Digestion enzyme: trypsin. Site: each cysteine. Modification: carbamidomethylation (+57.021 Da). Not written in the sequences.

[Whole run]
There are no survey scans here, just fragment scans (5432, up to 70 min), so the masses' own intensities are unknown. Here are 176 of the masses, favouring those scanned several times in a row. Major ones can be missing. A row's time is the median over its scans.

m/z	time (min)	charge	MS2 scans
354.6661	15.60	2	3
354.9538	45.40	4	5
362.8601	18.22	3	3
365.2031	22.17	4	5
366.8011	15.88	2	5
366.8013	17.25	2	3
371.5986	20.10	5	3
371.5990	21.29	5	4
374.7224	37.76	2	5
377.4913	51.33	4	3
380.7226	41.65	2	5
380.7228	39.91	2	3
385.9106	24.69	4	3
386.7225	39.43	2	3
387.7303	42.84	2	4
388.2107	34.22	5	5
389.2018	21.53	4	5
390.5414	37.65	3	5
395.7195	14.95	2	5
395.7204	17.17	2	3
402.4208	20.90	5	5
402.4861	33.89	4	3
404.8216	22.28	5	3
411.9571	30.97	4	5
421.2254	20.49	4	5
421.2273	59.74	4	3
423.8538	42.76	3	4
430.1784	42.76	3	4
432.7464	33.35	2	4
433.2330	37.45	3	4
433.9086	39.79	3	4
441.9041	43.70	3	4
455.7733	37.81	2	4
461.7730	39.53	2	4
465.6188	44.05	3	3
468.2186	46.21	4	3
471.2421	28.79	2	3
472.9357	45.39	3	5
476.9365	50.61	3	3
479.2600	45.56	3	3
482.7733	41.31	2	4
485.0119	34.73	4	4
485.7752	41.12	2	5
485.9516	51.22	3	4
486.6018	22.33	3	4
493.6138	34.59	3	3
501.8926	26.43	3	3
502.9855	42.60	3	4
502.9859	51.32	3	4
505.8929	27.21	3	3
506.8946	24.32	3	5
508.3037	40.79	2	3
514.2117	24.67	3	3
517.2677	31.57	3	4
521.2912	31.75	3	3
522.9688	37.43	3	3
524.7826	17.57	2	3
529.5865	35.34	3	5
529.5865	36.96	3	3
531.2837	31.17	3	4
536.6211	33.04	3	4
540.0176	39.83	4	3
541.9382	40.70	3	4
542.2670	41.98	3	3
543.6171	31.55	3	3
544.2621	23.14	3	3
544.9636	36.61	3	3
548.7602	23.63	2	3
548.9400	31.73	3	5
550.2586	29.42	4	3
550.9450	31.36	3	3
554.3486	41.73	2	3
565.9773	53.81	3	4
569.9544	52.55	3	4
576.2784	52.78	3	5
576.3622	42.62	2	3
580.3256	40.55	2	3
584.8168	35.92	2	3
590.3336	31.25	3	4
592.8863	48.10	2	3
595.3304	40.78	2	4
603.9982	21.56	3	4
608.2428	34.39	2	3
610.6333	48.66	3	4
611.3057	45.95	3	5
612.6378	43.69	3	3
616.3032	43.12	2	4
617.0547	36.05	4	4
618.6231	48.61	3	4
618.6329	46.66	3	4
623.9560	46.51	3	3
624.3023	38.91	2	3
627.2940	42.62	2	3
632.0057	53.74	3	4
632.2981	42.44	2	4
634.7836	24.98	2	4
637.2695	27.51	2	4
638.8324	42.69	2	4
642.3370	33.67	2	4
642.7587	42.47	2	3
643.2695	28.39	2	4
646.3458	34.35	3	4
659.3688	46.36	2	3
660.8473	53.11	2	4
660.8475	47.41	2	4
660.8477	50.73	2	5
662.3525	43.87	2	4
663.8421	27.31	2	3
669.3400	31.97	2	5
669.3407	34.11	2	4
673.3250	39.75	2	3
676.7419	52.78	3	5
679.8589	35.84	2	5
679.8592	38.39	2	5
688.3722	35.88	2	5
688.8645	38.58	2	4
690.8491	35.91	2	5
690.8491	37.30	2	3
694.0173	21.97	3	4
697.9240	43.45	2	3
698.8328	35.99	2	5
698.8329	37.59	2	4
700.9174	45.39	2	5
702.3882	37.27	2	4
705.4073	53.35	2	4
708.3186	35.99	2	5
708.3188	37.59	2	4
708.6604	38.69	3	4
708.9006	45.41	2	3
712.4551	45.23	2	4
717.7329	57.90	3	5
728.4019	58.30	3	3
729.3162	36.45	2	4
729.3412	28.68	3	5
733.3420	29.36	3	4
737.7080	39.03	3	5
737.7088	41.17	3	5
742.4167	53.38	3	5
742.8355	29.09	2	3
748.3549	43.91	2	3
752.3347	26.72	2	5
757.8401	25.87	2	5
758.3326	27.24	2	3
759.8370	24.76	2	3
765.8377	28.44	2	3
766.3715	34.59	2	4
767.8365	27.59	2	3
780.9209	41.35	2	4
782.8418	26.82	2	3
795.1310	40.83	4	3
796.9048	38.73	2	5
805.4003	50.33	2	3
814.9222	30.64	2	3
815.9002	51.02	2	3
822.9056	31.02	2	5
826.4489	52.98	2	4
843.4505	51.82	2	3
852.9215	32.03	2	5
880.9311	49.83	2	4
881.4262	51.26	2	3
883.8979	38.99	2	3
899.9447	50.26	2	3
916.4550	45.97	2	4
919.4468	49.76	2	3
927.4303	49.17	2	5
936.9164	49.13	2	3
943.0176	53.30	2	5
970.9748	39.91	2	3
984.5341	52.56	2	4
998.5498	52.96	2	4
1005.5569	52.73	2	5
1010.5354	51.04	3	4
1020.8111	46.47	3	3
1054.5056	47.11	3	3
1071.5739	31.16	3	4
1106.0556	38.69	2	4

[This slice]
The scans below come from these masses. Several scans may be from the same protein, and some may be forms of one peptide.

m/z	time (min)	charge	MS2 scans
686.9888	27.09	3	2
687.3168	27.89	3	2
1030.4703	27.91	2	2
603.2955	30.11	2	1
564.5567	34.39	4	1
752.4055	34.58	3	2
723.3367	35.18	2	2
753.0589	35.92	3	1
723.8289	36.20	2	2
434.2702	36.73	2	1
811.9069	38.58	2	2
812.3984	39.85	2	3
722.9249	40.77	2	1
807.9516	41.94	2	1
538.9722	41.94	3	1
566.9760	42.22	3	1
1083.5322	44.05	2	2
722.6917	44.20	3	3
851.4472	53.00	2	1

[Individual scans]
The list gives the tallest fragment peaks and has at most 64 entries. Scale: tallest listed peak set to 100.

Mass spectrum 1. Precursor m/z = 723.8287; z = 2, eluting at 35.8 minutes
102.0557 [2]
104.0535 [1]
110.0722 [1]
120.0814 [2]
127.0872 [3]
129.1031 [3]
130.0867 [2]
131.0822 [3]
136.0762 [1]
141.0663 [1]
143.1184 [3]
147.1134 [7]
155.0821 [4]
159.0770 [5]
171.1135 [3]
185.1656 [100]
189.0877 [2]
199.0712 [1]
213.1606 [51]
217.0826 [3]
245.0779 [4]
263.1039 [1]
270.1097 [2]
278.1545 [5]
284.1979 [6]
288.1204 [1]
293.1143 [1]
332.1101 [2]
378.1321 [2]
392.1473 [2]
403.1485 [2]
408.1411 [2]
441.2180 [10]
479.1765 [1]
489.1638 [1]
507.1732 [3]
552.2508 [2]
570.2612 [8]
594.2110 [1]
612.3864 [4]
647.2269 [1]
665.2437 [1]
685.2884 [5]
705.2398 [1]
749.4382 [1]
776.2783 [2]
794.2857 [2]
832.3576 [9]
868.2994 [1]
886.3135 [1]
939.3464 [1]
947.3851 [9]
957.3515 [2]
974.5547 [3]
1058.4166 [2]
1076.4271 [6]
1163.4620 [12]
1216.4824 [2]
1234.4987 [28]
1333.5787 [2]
Sequence: LVASEN[Deamidated]FDEYMK [0.99]
Peaks accounted for: 102.0557 imm. E, 104.0535 imm. M, 120.0814 imm. F, 129.1031 y1-H2O, 130.0867 y1-NH3, 131.0822 internal-AS-CO, 136.0762 imm. Y, 141.0663 internal-AS-H2O, 143.1184 internal-VA-CO, 147.1134 y1, 159.0770 internal-AS, 171.1135 internal-VA, 185.1656 a2, 189.0877 internal-SE-CO, 199.0712 internal-SE-H2O, 213.1606 b2, 217.0826 internal-SE, 245.0779 internal-EN[Deamidated], 263.1039 internal-N[Deamidated]F, 270.1097 internal-ASE-H2O, 278.1545 y2, 284.1979 b3, 288.1204 internal-ASE, 293.1143 internal-EY, 332.1101 internal-SEN[Deamidated], 378.1321 internal-N[Deamidated]FD, 392.1473 internal-EN[Deamidated]F, 403.1485 internal-ASEN[Deamidated], 408.1411 internal-DEY, 441.2180 y3, 479.1765 internal-SEN[Deamidated]F, 507.1732 internal-EN[Deamidated]FD, 552.2508 y4-H2O, 570.2612 y4, 685.2884 y5, 832.3576 y6, 947.3851 y7, 1058.4166 y8-H2O, 1076.4271 y8, 1163.4620 y9, 1216.4824 y10-H2O, 1234.4987 y10, 1333.5787 y11

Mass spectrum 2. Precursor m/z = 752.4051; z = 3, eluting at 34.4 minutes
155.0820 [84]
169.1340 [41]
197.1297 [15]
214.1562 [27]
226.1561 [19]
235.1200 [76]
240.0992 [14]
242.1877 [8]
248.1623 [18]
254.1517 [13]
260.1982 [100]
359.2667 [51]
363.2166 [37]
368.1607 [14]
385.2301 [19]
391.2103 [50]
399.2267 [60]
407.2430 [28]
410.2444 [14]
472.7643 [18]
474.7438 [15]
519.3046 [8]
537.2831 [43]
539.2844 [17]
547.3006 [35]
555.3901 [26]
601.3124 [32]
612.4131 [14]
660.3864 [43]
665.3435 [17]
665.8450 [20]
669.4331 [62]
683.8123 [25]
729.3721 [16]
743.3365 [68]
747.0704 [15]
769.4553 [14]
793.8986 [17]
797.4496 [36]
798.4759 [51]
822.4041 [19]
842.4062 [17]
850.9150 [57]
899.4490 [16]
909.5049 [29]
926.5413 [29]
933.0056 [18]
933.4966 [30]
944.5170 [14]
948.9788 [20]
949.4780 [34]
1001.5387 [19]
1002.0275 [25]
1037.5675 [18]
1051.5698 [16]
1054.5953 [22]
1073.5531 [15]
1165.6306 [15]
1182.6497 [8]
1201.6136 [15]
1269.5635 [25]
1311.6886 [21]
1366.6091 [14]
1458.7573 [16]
Sequence: GPVHGVIHFEQQQEGGPVVLK [0.99]
Peaks accounted for: 155.0820 b2, 169.1340 internal-PV-CO, 197.1297 internal-PV, 226.1561 a3, 242.1877 y2-H2O, 254.1517 b3, 260.1982 y2, 359.2667 y3, 363.2166 a4, 391.2103 b4, 399.2267 b8^2+, 407.2430 internal-HGVI, 472.7643 b9^2+, 519.3046 a6, 537.2831 b10^2+, 547.3006 b6, 555.3901 y5, 601.3124 b11^2+, 612.4131 y6, 660.3864 b7, 665.3435 b12^2+, 665.8450 b12^2+ 13C, 669.4331 y7, 729.3721 b13^2+, 769.4553 a8, 793.8986 b14^2+, 797.4496 b8, 798.4759 y8, 822.4041 b15^2+, 842.4062 b16-NH3^2+, 850.9150 b16^2+, 899.4490 b17^2+, 909.5049 y9-NH3, 926.5413 y9, 933.0056 y17^2+, 944.5170 b9, 948.9788 b18^2+, 949.4780 b18^2+ 13C, 1001.5387 y18^2+, 1037.5675 y10-NH3, 1054.5953 y10, 1073.5531 b10, 1165.6306 y11-NH3, 1182.6497 y11, 1201.6136 b11, 1311.6886 y12, 1458.7573 y13

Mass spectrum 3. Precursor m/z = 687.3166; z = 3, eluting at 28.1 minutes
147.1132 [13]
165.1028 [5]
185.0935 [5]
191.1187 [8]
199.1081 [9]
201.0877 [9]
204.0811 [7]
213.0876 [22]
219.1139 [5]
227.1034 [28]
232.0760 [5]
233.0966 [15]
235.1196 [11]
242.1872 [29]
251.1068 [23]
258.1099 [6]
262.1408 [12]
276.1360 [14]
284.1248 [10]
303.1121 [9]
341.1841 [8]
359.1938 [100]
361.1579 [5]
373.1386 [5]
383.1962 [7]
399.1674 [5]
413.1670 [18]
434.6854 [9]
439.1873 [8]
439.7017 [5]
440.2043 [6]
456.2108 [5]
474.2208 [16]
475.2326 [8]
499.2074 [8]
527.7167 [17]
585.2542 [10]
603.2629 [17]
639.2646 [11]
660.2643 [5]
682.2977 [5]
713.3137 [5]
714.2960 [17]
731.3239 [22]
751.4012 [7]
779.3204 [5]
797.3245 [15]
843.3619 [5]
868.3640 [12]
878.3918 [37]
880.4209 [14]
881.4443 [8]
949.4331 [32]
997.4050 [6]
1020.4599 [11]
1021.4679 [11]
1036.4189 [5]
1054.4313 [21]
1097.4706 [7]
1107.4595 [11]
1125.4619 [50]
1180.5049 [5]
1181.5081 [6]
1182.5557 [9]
Sequence: LKPEPDAQ[Deamidated]CAAFQEDPDK [0.98]
Peaks accounted for: 147.1132 y1, 185.0935 internal-PD-CO, 191.1187 internal-AF-CO, 199.1081 internal-PE-CO, 201.0877 internal-AQ[Deamidated], 204.0811 internal-CA-CO, 213.0876 internal-PD, 219.1139 internal-AF, 227.1034 internal-PE, 232.0760 internal-CA, 242.1872 b2, 258.1099 internal-QE, 262.1408 y2, 276.1360 internal-FQ, 284.1248 internal-PDA, 303.1121 internal-CAA, 341.1841 y3-H2O, 359.1938 y3, 373.1386 internal-QED, 413.1670 internal-EPDA, 439.1873 internal-PEPD, 439.7017 y7^2+, 456.2108 y4-H2O, 474.2208 y4, 585.2542 y5-H2O, 603.2629 y5, 639.2646 internal-PEPDAQ[Deamidated], 713.3137 y6-H2O, 714.2960 y6-NH3, 731.3239 y6, 751.4012 b7, 878.3918 y7, 949.4331 y8, 1020.4599 y9, 1021.4679 y9 13C, 1180.5049 y10, 1181.5081 y10 13C, 1182.5557 b11

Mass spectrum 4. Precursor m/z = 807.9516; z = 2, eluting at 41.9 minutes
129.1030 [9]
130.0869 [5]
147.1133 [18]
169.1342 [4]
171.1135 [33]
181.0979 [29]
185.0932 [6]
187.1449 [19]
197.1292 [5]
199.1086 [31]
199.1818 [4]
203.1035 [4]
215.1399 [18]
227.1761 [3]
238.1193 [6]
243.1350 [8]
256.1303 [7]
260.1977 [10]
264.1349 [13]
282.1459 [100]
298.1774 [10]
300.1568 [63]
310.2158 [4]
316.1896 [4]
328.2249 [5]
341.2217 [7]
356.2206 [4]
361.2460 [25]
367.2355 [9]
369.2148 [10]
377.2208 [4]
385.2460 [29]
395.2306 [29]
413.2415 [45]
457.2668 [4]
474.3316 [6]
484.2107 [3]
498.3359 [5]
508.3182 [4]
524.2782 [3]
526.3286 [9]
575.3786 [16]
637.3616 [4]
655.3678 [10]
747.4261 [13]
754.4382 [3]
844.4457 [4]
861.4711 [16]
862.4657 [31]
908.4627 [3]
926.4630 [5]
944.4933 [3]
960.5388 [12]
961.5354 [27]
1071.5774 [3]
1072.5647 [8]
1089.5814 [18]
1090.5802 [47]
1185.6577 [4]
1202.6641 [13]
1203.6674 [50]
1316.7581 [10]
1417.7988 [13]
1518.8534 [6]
Sequence: PTTIIEVNGDTITIK [0.99]
Peaks accounted for: 129.1030 y1-H2O, 130.0869 y1-NH3, 147.1133 y1, 171.1135 a2, 181.0979 b2-H2O, 185.0932 internal-TT-H2O, 187.1449 internal-TI-CO, 197.1292 internal-TI-H2O, 199.1086 b2, 199.1818 internal-II-CO, 203.1035 internal-TT, 215.1399 internal-TI, 227.1761 internal-II, 243.1350 internal-IE, 260.1977 y2, 282.1459 b3-H2O, 298.1774 internal-TTI-H2O, 300.1568 b3, 310.2158 internal-TII-H2O, 316.1896 internal-TTI, 328.2249 internal-TII, 356.2206 internal-IIE, 361.2460 y3, 385.2460 a4, 395.2306 b4-H2O, 413.2415 b4, 457.2668 internal-TIIE, 474.3316 y4, 508.3182 b5-H2O, 526.3286 b5, 575.3786 y5, 637.3616 b6-H2O, 655.3678 b6, 747.4261 y7, 754.4382 b7, 844.4457 y8-NH3, 861.4711 y8, 960.5388 y9, 1071.5774 y10-H2O, 1072.5647 y10-NH3, 1089.5814 y10, 1202.6641 y11

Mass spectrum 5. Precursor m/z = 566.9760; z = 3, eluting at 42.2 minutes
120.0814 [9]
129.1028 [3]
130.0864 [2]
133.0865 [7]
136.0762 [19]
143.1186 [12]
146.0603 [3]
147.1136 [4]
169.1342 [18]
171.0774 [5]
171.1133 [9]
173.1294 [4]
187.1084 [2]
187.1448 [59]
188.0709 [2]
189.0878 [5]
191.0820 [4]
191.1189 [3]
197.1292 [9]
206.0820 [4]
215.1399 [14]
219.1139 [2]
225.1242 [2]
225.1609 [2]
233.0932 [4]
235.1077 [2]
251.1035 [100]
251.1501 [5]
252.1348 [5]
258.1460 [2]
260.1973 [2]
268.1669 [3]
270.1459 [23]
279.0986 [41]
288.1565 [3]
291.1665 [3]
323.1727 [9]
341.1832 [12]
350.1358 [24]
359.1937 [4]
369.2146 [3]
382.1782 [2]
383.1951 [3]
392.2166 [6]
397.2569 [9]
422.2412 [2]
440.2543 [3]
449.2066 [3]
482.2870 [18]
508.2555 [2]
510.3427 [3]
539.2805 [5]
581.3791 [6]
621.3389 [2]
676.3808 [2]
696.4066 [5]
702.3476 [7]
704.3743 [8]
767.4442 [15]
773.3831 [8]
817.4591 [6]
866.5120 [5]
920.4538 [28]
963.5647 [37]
Sequence: DYAVSTVPVADALHLK [0.99]
Peaks accounted for: 129.1028 y1-H2O, 130.0864 y1-NH3, 136.0762 imm. Y, 143.1186 internal-AV-CO, 147.1136 y1, 169.1342 internal-VP-CO, 171.0774 internal-ST-H2O, 171.1133 internal-AV, 187.1084 internal-VS, 189.0878 internal-ST, 197.1292 internal-VP, 235.1077 internal-YA, 251.1035 a2, 251.1501 internal-LH, 258.1460 internal-AVS, 260.1973 y2, 268.1669 internal-PVA, 270.1459 internal-VST-H2O, 279.0986 b2, 288.1565 internal-VST, 350.1358 b3, 359.1937 internal-AVST, 383.1951 internal-PVAD, 397.2569 y3, 449.2066 b4, 482.2870 y9^2+, 510.3427 y4, 581.3791 y5, 696.4066 y6, 767.4442 y7, 866.5120 y8, 963.5647 y9
Likely co-fragmented peptide: TIFAYFTGSK (2+, m/z 567.80): 215.1399 b2, 291.1665 y3, 392.2166 y4, 539.2805 y5, 702.3476 y6, 773.3831 y7, 920.4538 y8

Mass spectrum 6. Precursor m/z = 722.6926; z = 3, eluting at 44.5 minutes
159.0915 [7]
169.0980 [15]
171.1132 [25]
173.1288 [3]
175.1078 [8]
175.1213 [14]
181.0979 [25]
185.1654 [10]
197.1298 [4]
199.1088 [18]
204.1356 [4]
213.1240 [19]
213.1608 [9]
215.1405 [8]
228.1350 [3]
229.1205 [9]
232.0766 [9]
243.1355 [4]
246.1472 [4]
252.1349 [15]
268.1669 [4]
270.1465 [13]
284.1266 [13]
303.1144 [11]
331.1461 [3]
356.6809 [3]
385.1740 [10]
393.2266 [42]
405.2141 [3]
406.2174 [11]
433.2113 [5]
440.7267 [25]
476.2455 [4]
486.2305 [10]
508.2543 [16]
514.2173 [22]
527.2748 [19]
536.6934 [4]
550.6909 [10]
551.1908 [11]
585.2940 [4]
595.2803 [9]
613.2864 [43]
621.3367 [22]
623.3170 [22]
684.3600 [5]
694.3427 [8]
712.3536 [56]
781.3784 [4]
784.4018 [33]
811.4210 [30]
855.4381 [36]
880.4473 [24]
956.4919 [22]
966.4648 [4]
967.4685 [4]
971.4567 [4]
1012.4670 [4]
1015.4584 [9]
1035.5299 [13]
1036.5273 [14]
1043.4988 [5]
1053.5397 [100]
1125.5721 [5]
Sequence: VPADTEVVCAAPTAYIDFAR [0.98]
Peaks accounted for: 169.0980 internal-PA, 171.1132 internal-PT-CO, 175.1213 y1, 181.0979 internal-PT-H2O, 197.1298 b2, 199.1088 internal-PT, 229.1205 internal-EV, 232.0766 internal-CA, 252.1349 internal-APT-H2O, 268.1669 b3, 270.1465 internal-APT, 284.1266 internal-PAD, 303.1144 internal-CAA, 331.1461 internal-VCA, 385.1740 internal-PADT, 393.2266 y3, 433.2113 internal-PTAY, 508.2543 y4, 514.2173 internal-PADTE, 527.2748 y9^2+, 585.2940 a6, 595.2803 b6-H2O, 613.2864 b6, 621.3367 y5, 684.3600 a7, 694.3427 b7-H2O, 712.3536 b7, 784.4018 y6, 811.4210 b8, 855.4381 y7, 956.4919 y8, 971.4567 b9, 1035.5299 y9-H2O, 1036.5273 y9-H2O 13C, 1053.5397 y9

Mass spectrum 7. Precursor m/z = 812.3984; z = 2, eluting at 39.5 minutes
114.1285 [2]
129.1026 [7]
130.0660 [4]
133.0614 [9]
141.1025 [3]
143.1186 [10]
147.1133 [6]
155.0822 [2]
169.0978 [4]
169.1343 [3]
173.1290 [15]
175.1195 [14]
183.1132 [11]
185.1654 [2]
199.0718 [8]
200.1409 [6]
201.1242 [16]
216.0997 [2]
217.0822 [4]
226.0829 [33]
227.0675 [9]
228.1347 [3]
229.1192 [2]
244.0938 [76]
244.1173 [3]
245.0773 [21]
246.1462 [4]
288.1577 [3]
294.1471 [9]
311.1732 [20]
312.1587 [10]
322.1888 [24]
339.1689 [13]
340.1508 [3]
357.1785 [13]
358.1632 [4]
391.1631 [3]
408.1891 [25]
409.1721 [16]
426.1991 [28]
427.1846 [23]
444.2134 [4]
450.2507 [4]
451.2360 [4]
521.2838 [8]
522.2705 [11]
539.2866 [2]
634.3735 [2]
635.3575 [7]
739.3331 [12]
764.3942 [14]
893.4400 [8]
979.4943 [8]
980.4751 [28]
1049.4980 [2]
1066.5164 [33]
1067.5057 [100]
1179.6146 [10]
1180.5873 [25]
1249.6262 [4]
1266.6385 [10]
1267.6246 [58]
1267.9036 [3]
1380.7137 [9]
Sequence: ENISISSEQ[Deamidated]LAQ[Deamidated]FR [0.99]
Peaks accounted for: 173.1290 internal-IS-CO, 175.1195 y1, 183.1132 internal-IS-H2O, 199.0718 internal-SE-H2O, 200.1409 internal-NI-CO, 201.1242 internal-IS, 216.0997 a2, 217.0822 internal-SE, 226.0829 b2-H2O, 227.0675 b2-NH3, 228.1347 internal-NI, 244.0938 b2, 288.1577 internal-SIS, 322.1888 y2, 339.1689 b3-H2O, 340.1508 b3-NH3, 357.1785 b3, 426.1991 b4-H2O, 427.1846 b4-NH3, 444.2134 b4, 451.2360 y3, 522.2705 y4, 539.2866 b5-H2O, 635.3575 y5, 764.3942 y6, 893.4400 y7, 980.4751 y8, 1049.4980 y9-H2O, 1067.5057 y9, 1180.5873 y10, 1249.6262 y11-H2O, 1267.6246 y11, 1380.7137 y12

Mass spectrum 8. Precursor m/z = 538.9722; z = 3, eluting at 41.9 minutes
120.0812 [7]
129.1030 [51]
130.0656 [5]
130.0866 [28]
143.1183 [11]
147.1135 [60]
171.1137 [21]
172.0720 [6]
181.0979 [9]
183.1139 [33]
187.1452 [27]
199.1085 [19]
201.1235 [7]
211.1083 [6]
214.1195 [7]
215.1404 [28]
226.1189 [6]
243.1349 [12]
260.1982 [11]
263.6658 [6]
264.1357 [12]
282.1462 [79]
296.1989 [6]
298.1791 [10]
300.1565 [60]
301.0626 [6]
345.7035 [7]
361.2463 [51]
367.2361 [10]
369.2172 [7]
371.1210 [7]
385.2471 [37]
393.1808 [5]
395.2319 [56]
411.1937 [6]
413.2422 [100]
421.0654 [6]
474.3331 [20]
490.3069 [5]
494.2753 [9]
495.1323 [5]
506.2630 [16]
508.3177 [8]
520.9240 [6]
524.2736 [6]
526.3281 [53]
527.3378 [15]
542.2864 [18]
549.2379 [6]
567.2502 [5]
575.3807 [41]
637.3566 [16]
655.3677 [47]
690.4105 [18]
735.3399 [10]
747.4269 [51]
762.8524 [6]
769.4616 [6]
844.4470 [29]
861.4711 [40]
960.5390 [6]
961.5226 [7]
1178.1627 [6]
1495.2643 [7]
The same neutral mass as scan 4, at another charge and at about the same time. Recurring here: scan 4's y1, y2, y3, y4, y5, y7, y8 and y9.
Sequence: PTTIIEVNGDTITIK [0.99]
Peaks accounted for: 129.1030 y1-H2O, 130.0866 y1-NH3, 147.1135 y1, 171.1137 a2, 172.0720 internal-NG, 181.0979 b2-H2O, 187.1452 internal-TI-CO, 199.1085 b2, 214.1195 internal-VN, 215.1404 internal-TI, 243.1349 internal-IE, 260.1982 y2, 282.1462 b3-H2O, 300.1565 b3, 345.7035 y6^2+, 361.2463 y3, 385.2471 a4, 395.2319 b4-H2O, 413.2422 b4, 474.3331 y4, 508.3177 b5-H2O, 526.3281 b5, 575.3807 y5, 637.3566 b6-H2O, 655.3677 b6, 690.4105 y6, 747.4269 y7, 844.4470 y8-NH3, 861.4711 y8, 960.5390 y9

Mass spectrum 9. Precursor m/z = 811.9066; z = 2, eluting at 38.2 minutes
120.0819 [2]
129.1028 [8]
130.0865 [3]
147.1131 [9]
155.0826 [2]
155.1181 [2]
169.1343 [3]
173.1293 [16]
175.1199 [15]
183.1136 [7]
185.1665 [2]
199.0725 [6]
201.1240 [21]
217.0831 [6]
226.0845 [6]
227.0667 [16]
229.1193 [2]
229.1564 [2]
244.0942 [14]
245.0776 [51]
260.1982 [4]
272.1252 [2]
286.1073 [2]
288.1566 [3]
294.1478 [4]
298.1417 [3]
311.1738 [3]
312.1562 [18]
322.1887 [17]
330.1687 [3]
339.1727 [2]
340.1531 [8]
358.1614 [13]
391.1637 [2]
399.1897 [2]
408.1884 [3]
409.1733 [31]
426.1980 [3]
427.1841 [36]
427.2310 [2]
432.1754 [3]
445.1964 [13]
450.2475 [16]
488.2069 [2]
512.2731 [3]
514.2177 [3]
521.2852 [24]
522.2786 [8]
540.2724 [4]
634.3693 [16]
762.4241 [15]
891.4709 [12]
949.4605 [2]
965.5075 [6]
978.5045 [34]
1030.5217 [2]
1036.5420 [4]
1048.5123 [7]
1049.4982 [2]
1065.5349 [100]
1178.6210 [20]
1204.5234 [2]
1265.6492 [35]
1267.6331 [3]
Compared with scan 7, this peptide measures about 0.98 Da lighter. Shared peaks include scan 7's y1 and y2. Moved by the same mass: that scan's y3 to 450.2475, y4 to 521.2852, y5 to 634.3693.
Sequence: EN[Deamidated]ISISSEQLAQFR [0.95]
Peaks accounted for: 120.0819 imm. F, 173.1293 internal-IS-CO, 175.1199 y1, 183.1136 internal-IS-H2O, 201.1240 internal-IS, 217.0831 a2, 227.0667 b2-H2O, 229.1193 internal-N[Deamidated]I, 245.0776 b2, 288.1566 internal-SIS, 322.1887 y2, 330.1687 a3, 340.1531 b3-H2O, 358.1614 b3, 427.1841 b4-H2O, 432.1754 internal-SSEQ, 445.1964 b4, 450.2475 y3, 521.2852 y4, 540.2724 b5-H2O, 634.3693 y5, 762.4241 y6, 891.4709 y7, 978.5045 y8, 1048.5123 y9-NH3, 1065.5349 y9, 1178.6210 y10, 1265.6492 y11

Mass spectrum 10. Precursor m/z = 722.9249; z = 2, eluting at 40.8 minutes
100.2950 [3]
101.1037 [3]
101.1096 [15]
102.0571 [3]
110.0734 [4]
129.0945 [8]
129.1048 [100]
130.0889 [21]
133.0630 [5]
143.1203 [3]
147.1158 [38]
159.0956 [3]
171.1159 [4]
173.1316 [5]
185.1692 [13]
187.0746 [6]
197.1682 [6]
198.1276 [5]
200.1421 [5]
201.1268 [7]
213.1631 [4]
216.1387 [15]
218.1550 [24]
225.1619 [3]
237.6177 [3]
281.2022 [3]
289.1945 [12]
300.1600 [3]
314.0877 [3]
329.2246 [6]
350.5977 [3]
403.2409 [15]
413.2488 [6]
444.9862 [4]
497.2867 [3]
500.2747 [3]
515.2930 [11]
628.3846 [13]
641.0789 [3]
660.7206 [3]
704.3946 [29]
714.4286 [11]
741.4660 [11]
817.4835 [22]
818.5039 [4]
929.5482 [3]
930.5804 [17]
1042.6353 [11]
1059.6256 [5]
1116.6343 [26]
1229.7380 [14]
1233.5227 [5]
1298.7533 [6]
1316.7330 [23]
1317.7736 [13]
Sequence: KSLGELISTLNAAK [0.99]
Peaks accounted for: 101.1096 a1, 102.0571 imm. E, 129.1048 y1-H2O, 130.0889 y1-NH3, 147.1158 y1, 198.1276 b2-H2O, 200.1421 y2-H2O, 201.1268 y2-NH3, 216.1387 b2, 218.1550 y2, 289.1945 y3, 300.1600 internal-LGE, 329.2246 b3, 403.2409 y4, 413.2488 internal-LGEL, 497.2867 b5-H2O, 515.2930 b5, 628.3846 b6, 704.3946 y7, 714.4286 precursor-NH3^2+, 741.4660 b7, 817.4835 y8, 929.5482 b9, 930.5804 y9, 1042.6353 b10, 1059.6256 y10, 1116.6343 y11, 1229.7380 y12, 1298.7533 b13

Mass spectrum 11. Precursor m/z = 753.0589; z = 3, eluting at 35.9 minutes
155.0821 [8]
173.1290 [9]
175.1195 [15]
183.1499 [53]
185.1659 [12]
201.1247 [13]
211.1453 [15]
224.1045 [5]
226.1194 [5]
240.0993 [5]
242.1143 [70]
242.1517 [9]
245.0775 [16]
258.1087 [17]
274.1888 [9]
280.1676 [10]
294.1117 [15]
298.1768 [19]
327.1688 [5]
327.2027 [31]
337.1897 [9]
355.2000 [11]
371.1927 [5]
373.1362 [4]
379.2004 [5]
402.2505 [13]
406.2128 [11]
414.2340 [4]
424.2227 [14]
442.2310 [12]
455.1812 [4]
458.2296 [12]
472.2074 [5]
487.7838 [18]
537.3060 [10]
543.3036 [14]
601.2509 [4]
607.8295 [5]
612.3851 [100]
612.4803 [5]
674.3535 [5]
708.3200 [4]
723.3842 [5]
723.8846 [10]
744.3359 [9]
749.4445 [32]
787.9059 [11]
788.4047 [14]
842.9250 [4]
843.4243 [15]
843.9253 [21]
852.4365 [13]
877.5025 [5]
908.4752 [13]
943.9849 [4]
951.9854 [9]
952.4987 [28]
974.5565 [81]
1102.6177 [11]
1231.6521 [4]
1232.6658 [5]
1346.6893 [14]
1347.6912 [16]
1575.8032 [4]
Sequence: SGPLSLQEVDEQPQHPLQVR [0.99]
Peaks accounted for: 155.0821 internal-GP, 173.1290 internal-LS-CO, 175.1195 y1, 183.1499 internal-PL-CO, 201.1247 internal-LS, 211.1453 internal-PL, 224.1045 b3-H2O, 226.1194 internal-QP, 240.0993 internal-QE-H2O, 242.1143 b3, 242.1517 internal-LQ, 245.0775 internal-DE, 258.1087 internal-QE, 274.1888 y2, 280.1676 internal-PLS-H2O, 298.1768 internal-PLS, 327.2027 a4, 337.1897 b4-H2O, 355.2000 b4, 371.1927 internal-LQE, 373.1362 internal-DEQ, 402.2505 y3, 414.2340 a5, 424.2227 b5-H2O, 442.2310 b5, 458.2296 internal-SLQE, 472.2074 internal-QEVD, 487.7838 y8^2+, 537.3060 b6-H2O, 543.3036 y9-NH3^2+, 612.3851 y5, 723.3842 y12^2+, 749.4445 y6, 787.9059 y13^2+, 788.4047 y13^2+ 13C, 842.9250 y14-H2O^2+, 843.4243 y14-NH3^2+, 843.9253 y14-NH3^2+ 13C, 877.5025 y7, 908.4752 y15^2+, 951.9854 y16^2+, 974.5565 y8, 1102.6177 y9, 1231.6521 y10, 1232.6658 y10 13C, 1346.6893 y11, 1347.6912 y11 13C

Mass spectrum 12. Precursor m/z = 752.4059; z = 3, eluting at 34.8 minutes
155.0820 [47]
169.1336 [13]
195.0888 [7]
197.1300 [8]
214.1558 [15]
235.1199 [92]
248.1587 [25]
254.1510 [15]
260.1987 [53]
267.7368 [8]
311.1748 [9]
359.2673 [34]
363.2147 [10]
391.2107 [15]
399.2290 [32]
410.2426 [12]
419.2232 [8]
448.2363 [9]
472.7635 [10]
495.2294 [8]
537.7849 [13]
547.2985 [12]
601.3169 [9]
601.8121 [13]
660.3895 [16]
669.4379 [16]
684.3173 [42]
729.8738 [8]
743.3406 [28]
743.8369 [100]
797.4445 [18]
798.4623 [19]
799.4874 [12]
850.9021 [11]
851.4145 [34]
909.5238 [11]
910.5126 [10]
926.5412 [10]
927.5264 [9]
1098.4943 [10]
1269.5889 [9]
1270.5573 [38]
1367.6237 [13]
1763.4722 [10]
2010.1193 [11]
Same precursor as scan 2 and at about the same time. The peaks in common include that scan's b9^2+, b11^2+, b16^2+, y2, y3, y7, y8 and y9.
Sequence: GPVHGVIHFEQQQEGGPVVLK [0.99]
Peaks accounted for: 155.0820 b2, 254.1510 b3, 260.1987 y2, 311.1748 internal-GGPV, 359.2673 y3, 363.2147 a4, 391.2107 b4, 399.2290 b8^2+, 448.2363 b5, 472.7635 b9^2+, 547.2985 b6, 601.3169 b11^2+, 660.3895 b7, 669.4379 y7, 729.8738 y13^2+, 797.4445 b8, 798.4623 y8, 850.9021 b16^2+, 909.5238 y9-NH3, 926.5412 y9

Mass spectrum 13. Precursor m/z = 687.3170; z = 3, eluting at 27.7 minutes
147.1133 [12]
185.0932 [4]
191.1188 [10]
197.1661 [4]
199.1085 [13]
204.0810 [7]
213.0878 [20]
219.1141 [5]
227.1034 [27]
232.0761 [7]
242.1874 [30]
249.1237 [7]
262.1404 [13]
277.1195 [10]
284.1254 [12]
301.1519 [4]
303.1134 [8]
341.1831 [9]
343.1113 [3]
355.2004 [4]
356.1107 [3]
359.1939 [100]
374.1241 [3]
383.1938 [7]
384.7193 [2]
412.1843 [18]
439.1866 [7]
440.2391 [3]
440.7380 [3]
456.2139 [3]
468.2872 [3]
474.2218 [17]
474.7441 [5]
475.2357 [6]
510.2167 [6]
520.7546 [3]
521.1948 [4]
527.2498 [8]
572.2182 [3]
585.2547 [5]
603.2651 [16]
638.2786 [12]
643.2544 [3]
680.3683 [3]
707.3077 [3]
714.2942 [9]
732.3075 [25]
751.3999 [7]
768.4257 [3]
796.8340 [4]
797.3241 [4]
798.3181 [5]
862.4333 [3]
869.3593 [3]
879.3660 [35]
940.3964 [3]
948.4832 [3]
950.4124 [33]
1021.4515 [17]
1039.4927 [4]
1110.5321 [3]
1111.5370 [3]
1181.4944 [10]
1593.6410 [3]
Same precursor as scan 3 and at about the same time. A modification may sit on another residue here, which would move the fragments between the two sites. The peaks in common include scan 3's b2, b7, y1, y2, y3, y4 and y5.
Sequence: LKPEPDAQCAAFQ[Deamidated]EDPDK [0.99]
Peaks accounted for: 147.1133 y1, 185.0932 internal-PD-CO, 191.1188 internal-AF-CO, 199.1085 internal-PE-CO, 204.0810 internal-CA-CO, 213.0878 internal-PD, 219.1141 internal-AF, 227.1034 internal-PE, 232.0761 internal-CA, 242.1874 b2, 249.1237 internal-FQ[Deamidated]-CO, 262.1404 y2, 277.1195 internal-FQ[Deamidated], 284.1254 internal-PDA, 303.1134 internal-CAA, 341.1831 y3-H2O, 355.2004 internal-KPE, 356.1107 internal-Q[Deamidated]ED-H2O, 359.1939 y3, 374.1241 internal-Q[Deamidated]ED, 412.1843 internal-PDAQ, 439.1866 internal-PEPD, 440.2391 b8^2+, 456.2139 y4-H2O, 468.2872 b4, 474.2218 y4, 572.2182 internal-PDAQC, 585.2547 y5-H2O, 603.2651 y5, 638.2786 internal-PEPDAQ, 643.2544 internal-PDAQCA, 680.3683 b6, 714.2942 y6-H2O, 732.3075 y6, 751.3999 b7, 796.8340 y14^2+, 862.4333 b8-NH3, 950.4124 y8, 1021.4515 y9, 1039.4927 b9, 1110.5321 b10, 1111.5370 b10 13C, 1181.4944 y10

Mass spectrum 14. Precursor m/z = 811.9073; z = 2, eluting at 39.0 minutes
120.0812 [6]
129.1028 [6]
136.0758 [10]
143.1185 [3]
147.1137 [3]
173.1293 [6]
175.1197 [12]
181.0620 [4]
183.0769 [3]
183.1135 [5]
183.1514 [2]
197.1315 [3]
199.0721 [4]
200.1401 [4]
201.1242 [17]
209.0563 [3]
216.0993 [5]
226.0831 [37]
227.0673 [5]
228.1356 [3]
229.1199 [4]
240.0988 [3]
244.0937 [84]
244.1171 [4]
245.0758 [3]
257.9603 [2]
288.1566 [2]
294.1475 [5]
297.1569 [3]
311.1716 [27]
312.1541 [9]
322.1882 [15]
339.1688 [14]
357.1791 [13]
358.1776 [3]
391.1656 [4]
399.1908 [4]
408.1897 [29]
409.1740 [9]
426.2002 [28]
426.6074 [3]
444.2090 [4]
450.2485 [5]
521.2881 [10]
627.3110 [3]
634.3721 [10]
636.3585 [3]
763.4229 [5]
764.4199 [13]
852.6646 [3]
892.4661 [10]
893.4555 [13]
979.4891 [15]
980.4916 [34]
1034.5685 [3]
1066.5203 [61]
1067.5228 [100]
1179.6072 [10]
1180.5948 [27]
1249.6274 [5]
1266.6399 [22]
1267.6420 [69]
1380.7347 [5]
Same precursor as scan 9. A modification may sit on another residue here, which would move the fragments between the two sites. Shared peaks include scan 9's y1, y2, y3, y4 and y5.
Sequence: ENISISSEQ[Deamidated]LAQFR [0.99]
Peaks accounted for: 120.0812 imm. F, 173.1293 internal-IS-CO, 175.1197 y1, 183.1135 internal-IS-H2O, 200.1401 internal-NI-CO, 201.1242 internal-IS, 216.0993 a2, 226.0831 b2-H2O, 227.0673 b2-NH3, 228.1356 internal-NI, 244.0937 b2, 288.1566 internal-SIS, 322.1882 y2, 339.1688 b3-H2O, 357.1791 b3, 426.2002 b4-H2O, 444.2090 b4, 450.2485 y3, 521.2881 y4, 627.3110 b6-NH3, 634.3721 y5, 763.4229 y6, 892.4661 y7, 979.4891 y8, 1066.5203 y9, 1179.6072 y10, 1249.6274 y11-NH3, 1266.6399 y11

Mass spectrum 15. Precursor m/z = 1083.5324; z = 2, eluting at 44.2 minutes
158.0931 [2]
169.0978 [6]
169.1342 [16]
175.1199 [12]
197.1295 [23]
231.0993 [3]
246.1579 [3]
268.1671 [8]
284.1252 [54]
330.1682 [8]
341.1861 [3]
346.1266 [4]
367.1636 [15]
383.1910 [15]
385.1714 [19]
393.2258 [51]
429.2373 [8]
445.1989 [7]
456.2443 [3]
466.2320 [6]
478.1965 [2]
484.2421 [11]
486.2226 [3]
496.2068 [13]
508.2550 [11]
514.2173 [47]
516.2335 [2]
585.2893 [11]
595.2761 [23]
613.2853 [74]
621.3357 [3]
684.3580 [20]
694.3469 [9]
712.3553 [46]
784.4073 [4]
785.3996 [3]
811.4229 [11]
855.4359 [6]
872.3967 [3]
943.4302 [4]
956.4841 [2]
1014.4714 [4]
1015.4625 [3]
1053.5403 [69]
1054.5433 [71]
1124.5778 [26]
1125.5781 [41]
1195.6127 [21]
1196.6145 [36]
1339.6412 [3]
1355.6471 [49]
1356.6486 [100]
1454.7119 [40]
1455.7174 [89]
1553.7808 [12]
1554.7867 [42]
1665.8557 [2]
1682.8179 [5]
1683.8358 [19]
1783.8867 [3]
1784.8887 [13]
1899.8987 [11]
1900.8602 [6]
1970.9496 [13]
Same neutral mass as scan 6, at another charge and at about the same time. Shared peaks include scan 6's y1, y3, y4, y5, y6, y7, y8 and y9.
Sequence: VPADTEVVCAAPTAYIDFAR [0.99]
Peaks accounted for: 158.0931 y1-NH3, 169.0978 internal-PA, 169.1342 a2, 175.1199 y1, 197.1295 b2, 231.0993 internal-TE, 246.1579 y2, 268.1671 b3, 284.1252 internal-PAD, 330.1682 internal-TEV, 341.1861 internal-AAPT, 346.1266 internal-DTE, 383.1910 b4, 385.1714 internal-PADT, 393.2258 y3, 429.2373 internal-TEVV, 456.2443 a5, 466.2320 b5-H2O, 484.2421 b5, 508.2550 y4, 514.2173 internal-PADTE, 585.2893 a6, 595.2761 b6-H2O, 613.2853 b6, 621.3357 y5, 684.3580 a7, 694.3469 b7-H2O, 712.3553 b7, 784.4073 y6, 811.4229 b8, 855.4359 y7, 956.4841 y8, 1053.5403 y9, 1054.5433 y9 13C, 1124.5778 y10, 1195.6127 y11, 1355.6471 y12, 1454.7119 y13, 1553.7808 y14, 1682.8179 y15, 1783.8867 y16

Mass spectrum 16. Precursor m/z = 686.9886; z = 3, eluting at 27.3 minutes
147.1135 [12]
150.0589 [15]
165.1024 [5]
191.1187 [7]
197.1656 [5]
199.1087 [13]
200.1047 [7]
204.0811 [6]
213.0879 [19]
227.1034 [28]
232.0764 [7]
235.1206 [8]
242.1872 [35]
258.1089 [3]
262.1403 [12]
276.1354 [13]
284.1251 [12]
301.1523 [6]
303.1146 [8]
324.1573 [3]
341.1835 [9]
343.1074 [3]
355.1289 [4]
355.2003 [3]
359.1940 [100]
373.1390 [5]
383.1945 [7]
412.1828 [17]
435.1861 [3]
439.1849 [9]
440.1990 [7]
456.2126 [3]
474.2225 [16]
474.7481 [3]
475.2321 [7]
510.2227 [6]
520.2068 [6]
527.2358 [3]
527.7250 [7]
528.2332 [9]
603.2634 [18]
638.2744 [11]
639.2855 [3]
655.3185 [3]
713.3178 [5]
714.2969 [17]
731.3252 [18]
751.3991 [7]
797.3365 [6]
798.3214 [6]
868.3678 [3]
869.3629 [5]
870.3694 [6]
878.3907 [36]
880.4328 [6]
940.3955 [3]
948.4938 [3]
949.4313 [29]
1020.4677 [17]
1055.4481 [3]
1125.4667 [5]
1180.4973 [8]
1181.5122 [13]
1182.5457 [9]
Against scan 3, this peptide measures about 0.98 Da lighter. Shared peaks include scan 3's y3, y4, y5, y6, y7, y8, y9 and y10.
Sequence: LKPEPDAQCAAFQEDPDK [0.99]
Peaks accounted for: 147.1135 y1, 199.1087 internal-PE-CO, 200.1047 internal-AQ, 204.0811 internal-CA-CO, 213.0879 internal-PD, 227.1034 internal-PE, 232.0764 internal-CA, 242.1872 b2, 258.1089 internal-QE, 262.1403 y2, 276.1354 internal-FQ, 284.1251 internal-PDA, 303.1146 internal-CAA, 324.1573 internal-PEP, 341.1835 y3-H2O, 355.1289 internal-QED-H2O, 355.2003 internal-KPE, 359.1940 y3, 373.1390 internal-QED, 412.1828 internal-PDAQ, 439.1849 internal-PEPD, 456.2126 y4-H2O, 474.2225 y4, 510.2227 internal-PEPDA, 520.2068 internal-FQED, 603.2634 y5, 713.3178 y6-H2O, 714.2969 y6-NH3, 731.3252 y6, 751.3991 b7, 878.3907 y7, 949.4313 y8, 1020.4677 y9, 1180.4973 y10

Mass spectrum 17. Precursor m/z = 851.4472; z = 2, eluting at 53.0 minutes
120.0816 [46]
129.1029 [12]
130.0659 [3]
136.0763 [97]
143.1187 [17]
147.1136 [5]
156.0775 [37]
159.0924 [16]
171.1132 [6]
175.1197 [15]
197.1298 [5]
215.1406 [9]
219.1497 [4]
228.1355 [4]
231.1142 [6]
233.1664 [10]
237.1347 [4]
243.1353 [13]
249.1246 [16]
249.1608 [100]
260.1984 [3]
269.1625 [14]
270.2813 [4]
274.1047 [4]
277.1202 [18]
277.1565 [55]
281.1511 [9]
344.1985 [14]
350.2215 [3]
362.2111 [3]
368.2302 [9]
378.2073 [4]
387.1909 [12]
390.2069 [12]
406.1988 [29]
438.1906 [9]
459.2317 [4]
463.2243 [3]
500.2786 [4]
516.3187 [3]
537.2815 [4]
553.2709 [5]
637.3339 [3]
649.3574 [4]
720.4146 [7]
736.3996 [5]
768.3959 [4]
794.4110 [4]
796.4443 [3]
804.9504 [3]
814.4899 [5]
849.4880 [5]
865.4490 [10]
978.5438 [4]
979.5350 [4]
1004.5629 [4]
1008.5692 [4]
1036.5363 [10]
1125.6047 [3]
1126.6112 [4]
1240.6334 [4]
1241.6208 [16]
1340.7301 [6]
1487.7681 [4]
Sequence: ITFVDFLAYDLLDR picked at isotope +1 [0.85]
Peaks accounted for: 120.0816 imm. F, 136.0763 imm. Y, 175.1197 y1, 197.1298 b2-H2O, 215.1406 b2, 344.1985 b3-H2O, 362.2111 b3, 463.2243 internal-TFVD, 516.3187 y4, 794.4110 y6, 865.4490 y7, 1125.6047 y9, 1126.6112 y9 13C, 1240.6334 y10

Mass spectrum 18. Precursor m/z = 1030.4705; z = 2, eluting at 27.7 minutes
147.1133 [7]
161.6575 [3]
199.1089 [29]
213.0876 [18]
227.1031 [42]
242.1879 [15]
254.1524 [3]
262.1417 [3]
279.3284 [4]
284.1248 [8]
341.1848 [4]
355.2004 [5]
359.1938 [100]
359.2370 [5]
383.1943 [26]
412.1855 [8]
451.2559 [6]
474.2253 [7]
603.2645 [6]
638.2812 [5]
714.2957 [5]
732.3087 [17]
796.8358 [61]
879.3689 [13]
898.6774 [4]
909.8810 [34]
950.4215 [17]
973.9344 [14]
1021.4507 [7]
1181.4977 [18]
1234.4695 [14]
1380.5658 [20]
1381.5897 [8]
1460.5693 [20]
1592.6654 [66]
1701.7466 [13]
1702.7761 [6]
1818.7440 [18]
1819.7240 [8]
Same neutral mass as scan 3, at another charge and at about the same time. A modification may sit on another residue here, which would move the fragments between the two sites. The peaks in common include that scan's b2, y1, y2, y3, y4 and y5.
Sequence: LKPEPDAQCAAFQ[Deamidated]EDPDK [0.99]
Peaks accounted for: 147.1133 y1, 199.1089 internal-PE-CO, 213.0876 internal-PD, 227.1031 internal-PE, 242.1879 b2, 262.1417 y2, 284.1248 internal-PDA, 341.1848 y3-H2O, 355.2004 internal-KPE, 359.1938 y3, 412.1855 internal-PDAQ, 451.2559 b4-NH3, 474.2253 y4, 603.2645 y5, 638.2812 internal-PEPDAQ, 714.2957 y6-H2O, 732.3087 y6, 796.8358 y14^2+, 879.3689 y7, 909.8810 y16^2+, 950.4215 y8, 973.9344 y17^2+, 1021.4507 y9, 1181.4977 y10, 1380.5658 y12, 1592.6654 y14, 1701.7466 b15, 1818.7440 y16

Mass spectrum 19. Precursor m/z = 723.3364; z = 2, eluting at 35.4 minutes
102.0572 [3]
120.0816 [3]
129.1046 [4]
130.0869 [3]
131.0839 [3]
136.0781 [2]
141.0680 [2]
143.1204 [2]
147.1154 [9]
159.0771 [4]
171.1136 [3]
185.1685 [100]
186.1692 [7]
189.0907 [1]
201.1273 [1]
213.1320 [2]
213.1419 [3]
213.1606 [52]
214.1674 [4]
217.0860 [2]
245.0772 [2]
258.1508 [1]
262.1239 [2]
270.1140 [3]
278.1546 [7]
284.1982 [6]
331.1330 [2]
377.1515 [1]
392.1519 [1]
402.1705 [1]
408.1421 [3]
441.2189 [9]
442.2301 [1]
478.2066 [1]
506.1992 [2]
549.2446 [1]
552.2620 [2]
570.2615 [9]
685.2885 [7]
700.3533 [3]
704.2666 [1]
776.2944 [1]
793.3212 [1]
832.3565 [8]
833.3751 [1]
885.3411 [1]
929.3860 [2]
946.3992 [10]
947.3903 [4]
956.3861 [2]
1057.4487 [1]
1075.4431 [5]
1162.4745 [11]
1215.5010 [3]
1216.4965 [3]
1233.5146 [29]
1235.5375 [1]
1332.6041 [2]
Against scan 1, the neutral mass is about 0.98 Da lighter. The peaks in common include scan 1's b2, b3, y1, y2, y3, y4, y5 and y6. Shifted by that mass: scan 1's y7 to 946.3992, y8 to 1075.4431, y9 to 1162.4745, y10 to 1233.5146.
Sequence: LVASENFDEYMK [0.99]
Peaks accounted for: 120.0816 imm. F, 130.0869 y1-NH3, 136.0781 imm. Y, 141.0680 internal-AS-H2O, 147.1154 y1, 159.0771 internal-AS, 171.1136 internal-VA, 185.1685 a2, 213.1606 b2, 245.0772 internal-DE, 278.1546 y2, 284.1982 b3, 408.1421 internal-DEY, 441.2189 y3, 570.2615 y4, 685.2885 y5, 832.3565 y6, 946.3992 y7, 1075.4431 y8, 1162.4745 y9, 1215.5010 y10-H2O, 1216.4965 y10-NH3, 1233.5146 y10

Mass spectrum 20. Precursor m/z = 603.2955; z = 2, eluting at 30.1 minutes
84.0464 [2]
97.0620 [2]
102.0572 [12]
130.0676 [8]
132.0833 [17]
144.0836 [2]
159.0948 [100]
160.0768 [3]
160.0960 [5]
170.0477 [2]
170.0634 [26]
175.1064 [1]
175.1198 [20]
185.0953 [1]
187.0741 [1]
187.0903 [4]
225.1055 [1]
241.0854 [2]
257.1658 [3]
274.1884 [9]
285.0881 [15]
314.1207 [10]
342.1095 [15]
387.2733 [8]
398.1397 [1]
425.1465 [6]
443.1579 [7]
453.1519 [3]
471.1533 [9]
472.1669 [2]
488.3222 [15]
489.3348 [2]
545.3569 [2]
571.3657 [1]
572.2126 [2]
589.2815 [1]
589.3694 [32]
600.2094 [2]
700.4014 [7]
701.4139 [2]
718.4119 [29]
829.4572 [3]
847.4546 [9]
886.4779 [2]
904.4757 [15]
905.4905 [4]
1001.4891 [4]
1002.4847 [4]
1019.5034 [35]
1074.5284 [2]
Sequence: WN[Deamidated]GQ[Deamidated]ETTLVR [0.99]
Peaks accounted for: 159.0948 a1, 160.0960 a1 13C, 175.1198 y1, 187.0741 internal-GQ[Deamidated], 274.1884 y2, 285.0881 b2-NH3, 342.1095 b3-NH3, 387.2733 y3, 471.1533 b4-NH3, 488.3222 y4, 589.3694 y5, 700.4014 y6-H2O, 718.4119 y6, 847.4546 y7, 904.4757 y8, 1001.4891 y9-H2O, 1002.4847 y9-NH3, 1019.5034 y9

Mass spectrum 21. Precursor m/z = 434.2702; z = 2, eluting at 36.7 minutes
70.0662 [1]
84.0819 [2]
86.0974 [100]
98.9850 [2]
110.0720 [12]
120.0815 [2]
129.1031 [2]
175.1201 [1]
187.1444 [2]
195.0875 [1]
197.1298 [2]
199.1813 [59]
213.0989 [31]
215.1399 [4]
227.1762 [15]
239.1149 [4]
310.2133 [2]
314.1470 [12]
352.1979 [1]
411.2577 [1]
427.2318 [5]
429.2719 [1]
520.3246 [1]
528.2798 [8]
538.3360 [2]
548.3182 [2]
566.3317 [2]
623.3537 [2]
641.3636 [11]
Sequence: LILTLTHG [0.99]
Peaks accounted for: 86.0974 imm. L/I, 110.0720 imm. H, 187.1444 internal-LT-CO, 195.0875 y2-H2O, 197.1298 internal-LT-H2O, 199.1813 a2, 213.0989 y2, 215.1399 internal-LT, 227.1762 b2, 239.1149 internal-TH, 314.1470 y3, 352.1979 internal-LTH, 427.2318 y4, 429.2719 internal-LTLT, 528.2798 y5, 623.3537 y6-H2O, 641.3636 y6

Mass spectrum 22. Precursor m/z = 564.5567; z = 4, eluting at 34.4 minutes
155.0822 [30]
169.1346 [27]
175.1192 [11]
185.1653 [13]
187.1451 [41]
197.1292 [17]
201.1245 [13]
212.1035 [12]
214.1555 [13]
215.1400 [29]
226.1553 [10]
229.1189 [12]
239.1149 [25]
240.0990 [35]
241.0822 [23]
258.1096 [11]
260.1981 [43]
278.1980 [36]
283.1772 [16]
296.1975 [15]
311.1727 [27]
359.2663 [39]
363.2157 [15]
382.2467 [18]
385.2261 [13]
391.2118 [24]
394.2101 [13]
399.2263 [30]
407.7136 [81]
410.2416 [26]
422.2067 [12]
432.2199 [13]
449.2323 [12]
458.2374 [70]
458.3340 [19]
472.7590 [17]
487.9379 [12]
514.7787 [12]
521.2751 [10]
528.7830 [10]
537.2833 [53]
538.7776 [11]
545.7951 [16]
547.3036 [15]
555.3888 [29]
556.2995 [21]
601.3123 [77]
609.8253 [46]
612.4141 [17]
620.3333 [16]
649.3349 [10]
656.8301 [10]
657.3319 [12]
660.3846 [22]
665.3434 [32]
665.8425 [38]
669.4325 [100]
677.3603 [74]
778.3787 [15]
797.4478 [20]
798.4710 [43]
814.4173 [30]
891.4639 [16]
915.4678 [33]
Same neutral mass as scan 12, in a different charge state and at about the same time. Recurring here: scan 12's b8, b8^2+, b9^2+, b11^2+, y2, y3, y7 and y8.
Sequence: GPVHGVIHFEQQQEGGPVVLK [0.99]
Peaks accounted for: 155.0822 b2, 212.1035 internal-GGP, 226.1553 a3, 260.1981 y2, 278.1980 y5^2+, 296.1975 internal-PVV, 311.1727 internal-GGPV, 359.2663 y3, 363.2157 a4, 391.2118 b4, 399.2263 b8^2+, 458.3340 y4, 472.7590 b9^2+, 537.2833 b10^2+, 547.3036 b6, 555.3888 y5, 601.3123 b11^2+, 612.4141 y6, 656.8301 b12-NH3^2+, 657.3319 b12-NH3^2+ 13C, 660.3846 b7, 665.3434 b12^2+, 665.8425 b12^2+ 13C, 669.4325 y7, 797.4478 b8, 798.4710 y8

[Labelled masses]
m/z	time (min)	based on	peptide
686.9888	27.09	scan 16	LKPEPDAQCAAFQEDPDK
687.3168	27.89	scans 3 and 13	LKPEPDAQCAAFQ[Deamidated]EDPDK
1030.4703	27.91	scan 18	LKPEPDAQCAAFQ[Deamidated]EDPDK
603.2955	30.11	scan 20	WN[Deamidated]GQ[Deamidated]ETTLVR
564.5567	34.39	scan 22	GPVHGVIHFEQQQEGGPVVLK
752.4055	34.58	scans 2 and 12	GPVHGVIHFEQQQEGGPVVLK
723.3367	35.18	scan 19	LVASENFDEYMK
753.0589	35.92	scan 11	SGPLSLQEVDEQPQHPLQVR
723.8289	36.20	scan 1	LVASEN[Deamidated]FDEYMK
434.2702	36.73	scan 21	LILTLTHG
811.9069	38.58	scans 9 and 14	ENISISSEQ[Deamidated]LAQFR
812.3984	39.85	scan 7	ENISISSEQ[Deamidated]LAQ[Deamidated]FR
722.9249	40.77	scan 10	KSLGELISTLNAAK
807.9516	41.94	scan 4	PTTIIEVNGDTITIK
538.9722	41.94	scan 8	PTTIIEVNGDTITIK
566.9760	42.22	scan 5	DYAVSTVPVADALHLK
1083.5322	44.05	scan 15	VPADTEVVCAAPTAYIDFAR
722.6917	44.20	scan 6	VPADTEVVCAAPTAYIDFAR
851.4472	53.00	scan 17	ITFVDFLAYDLLDR picked at isotope +1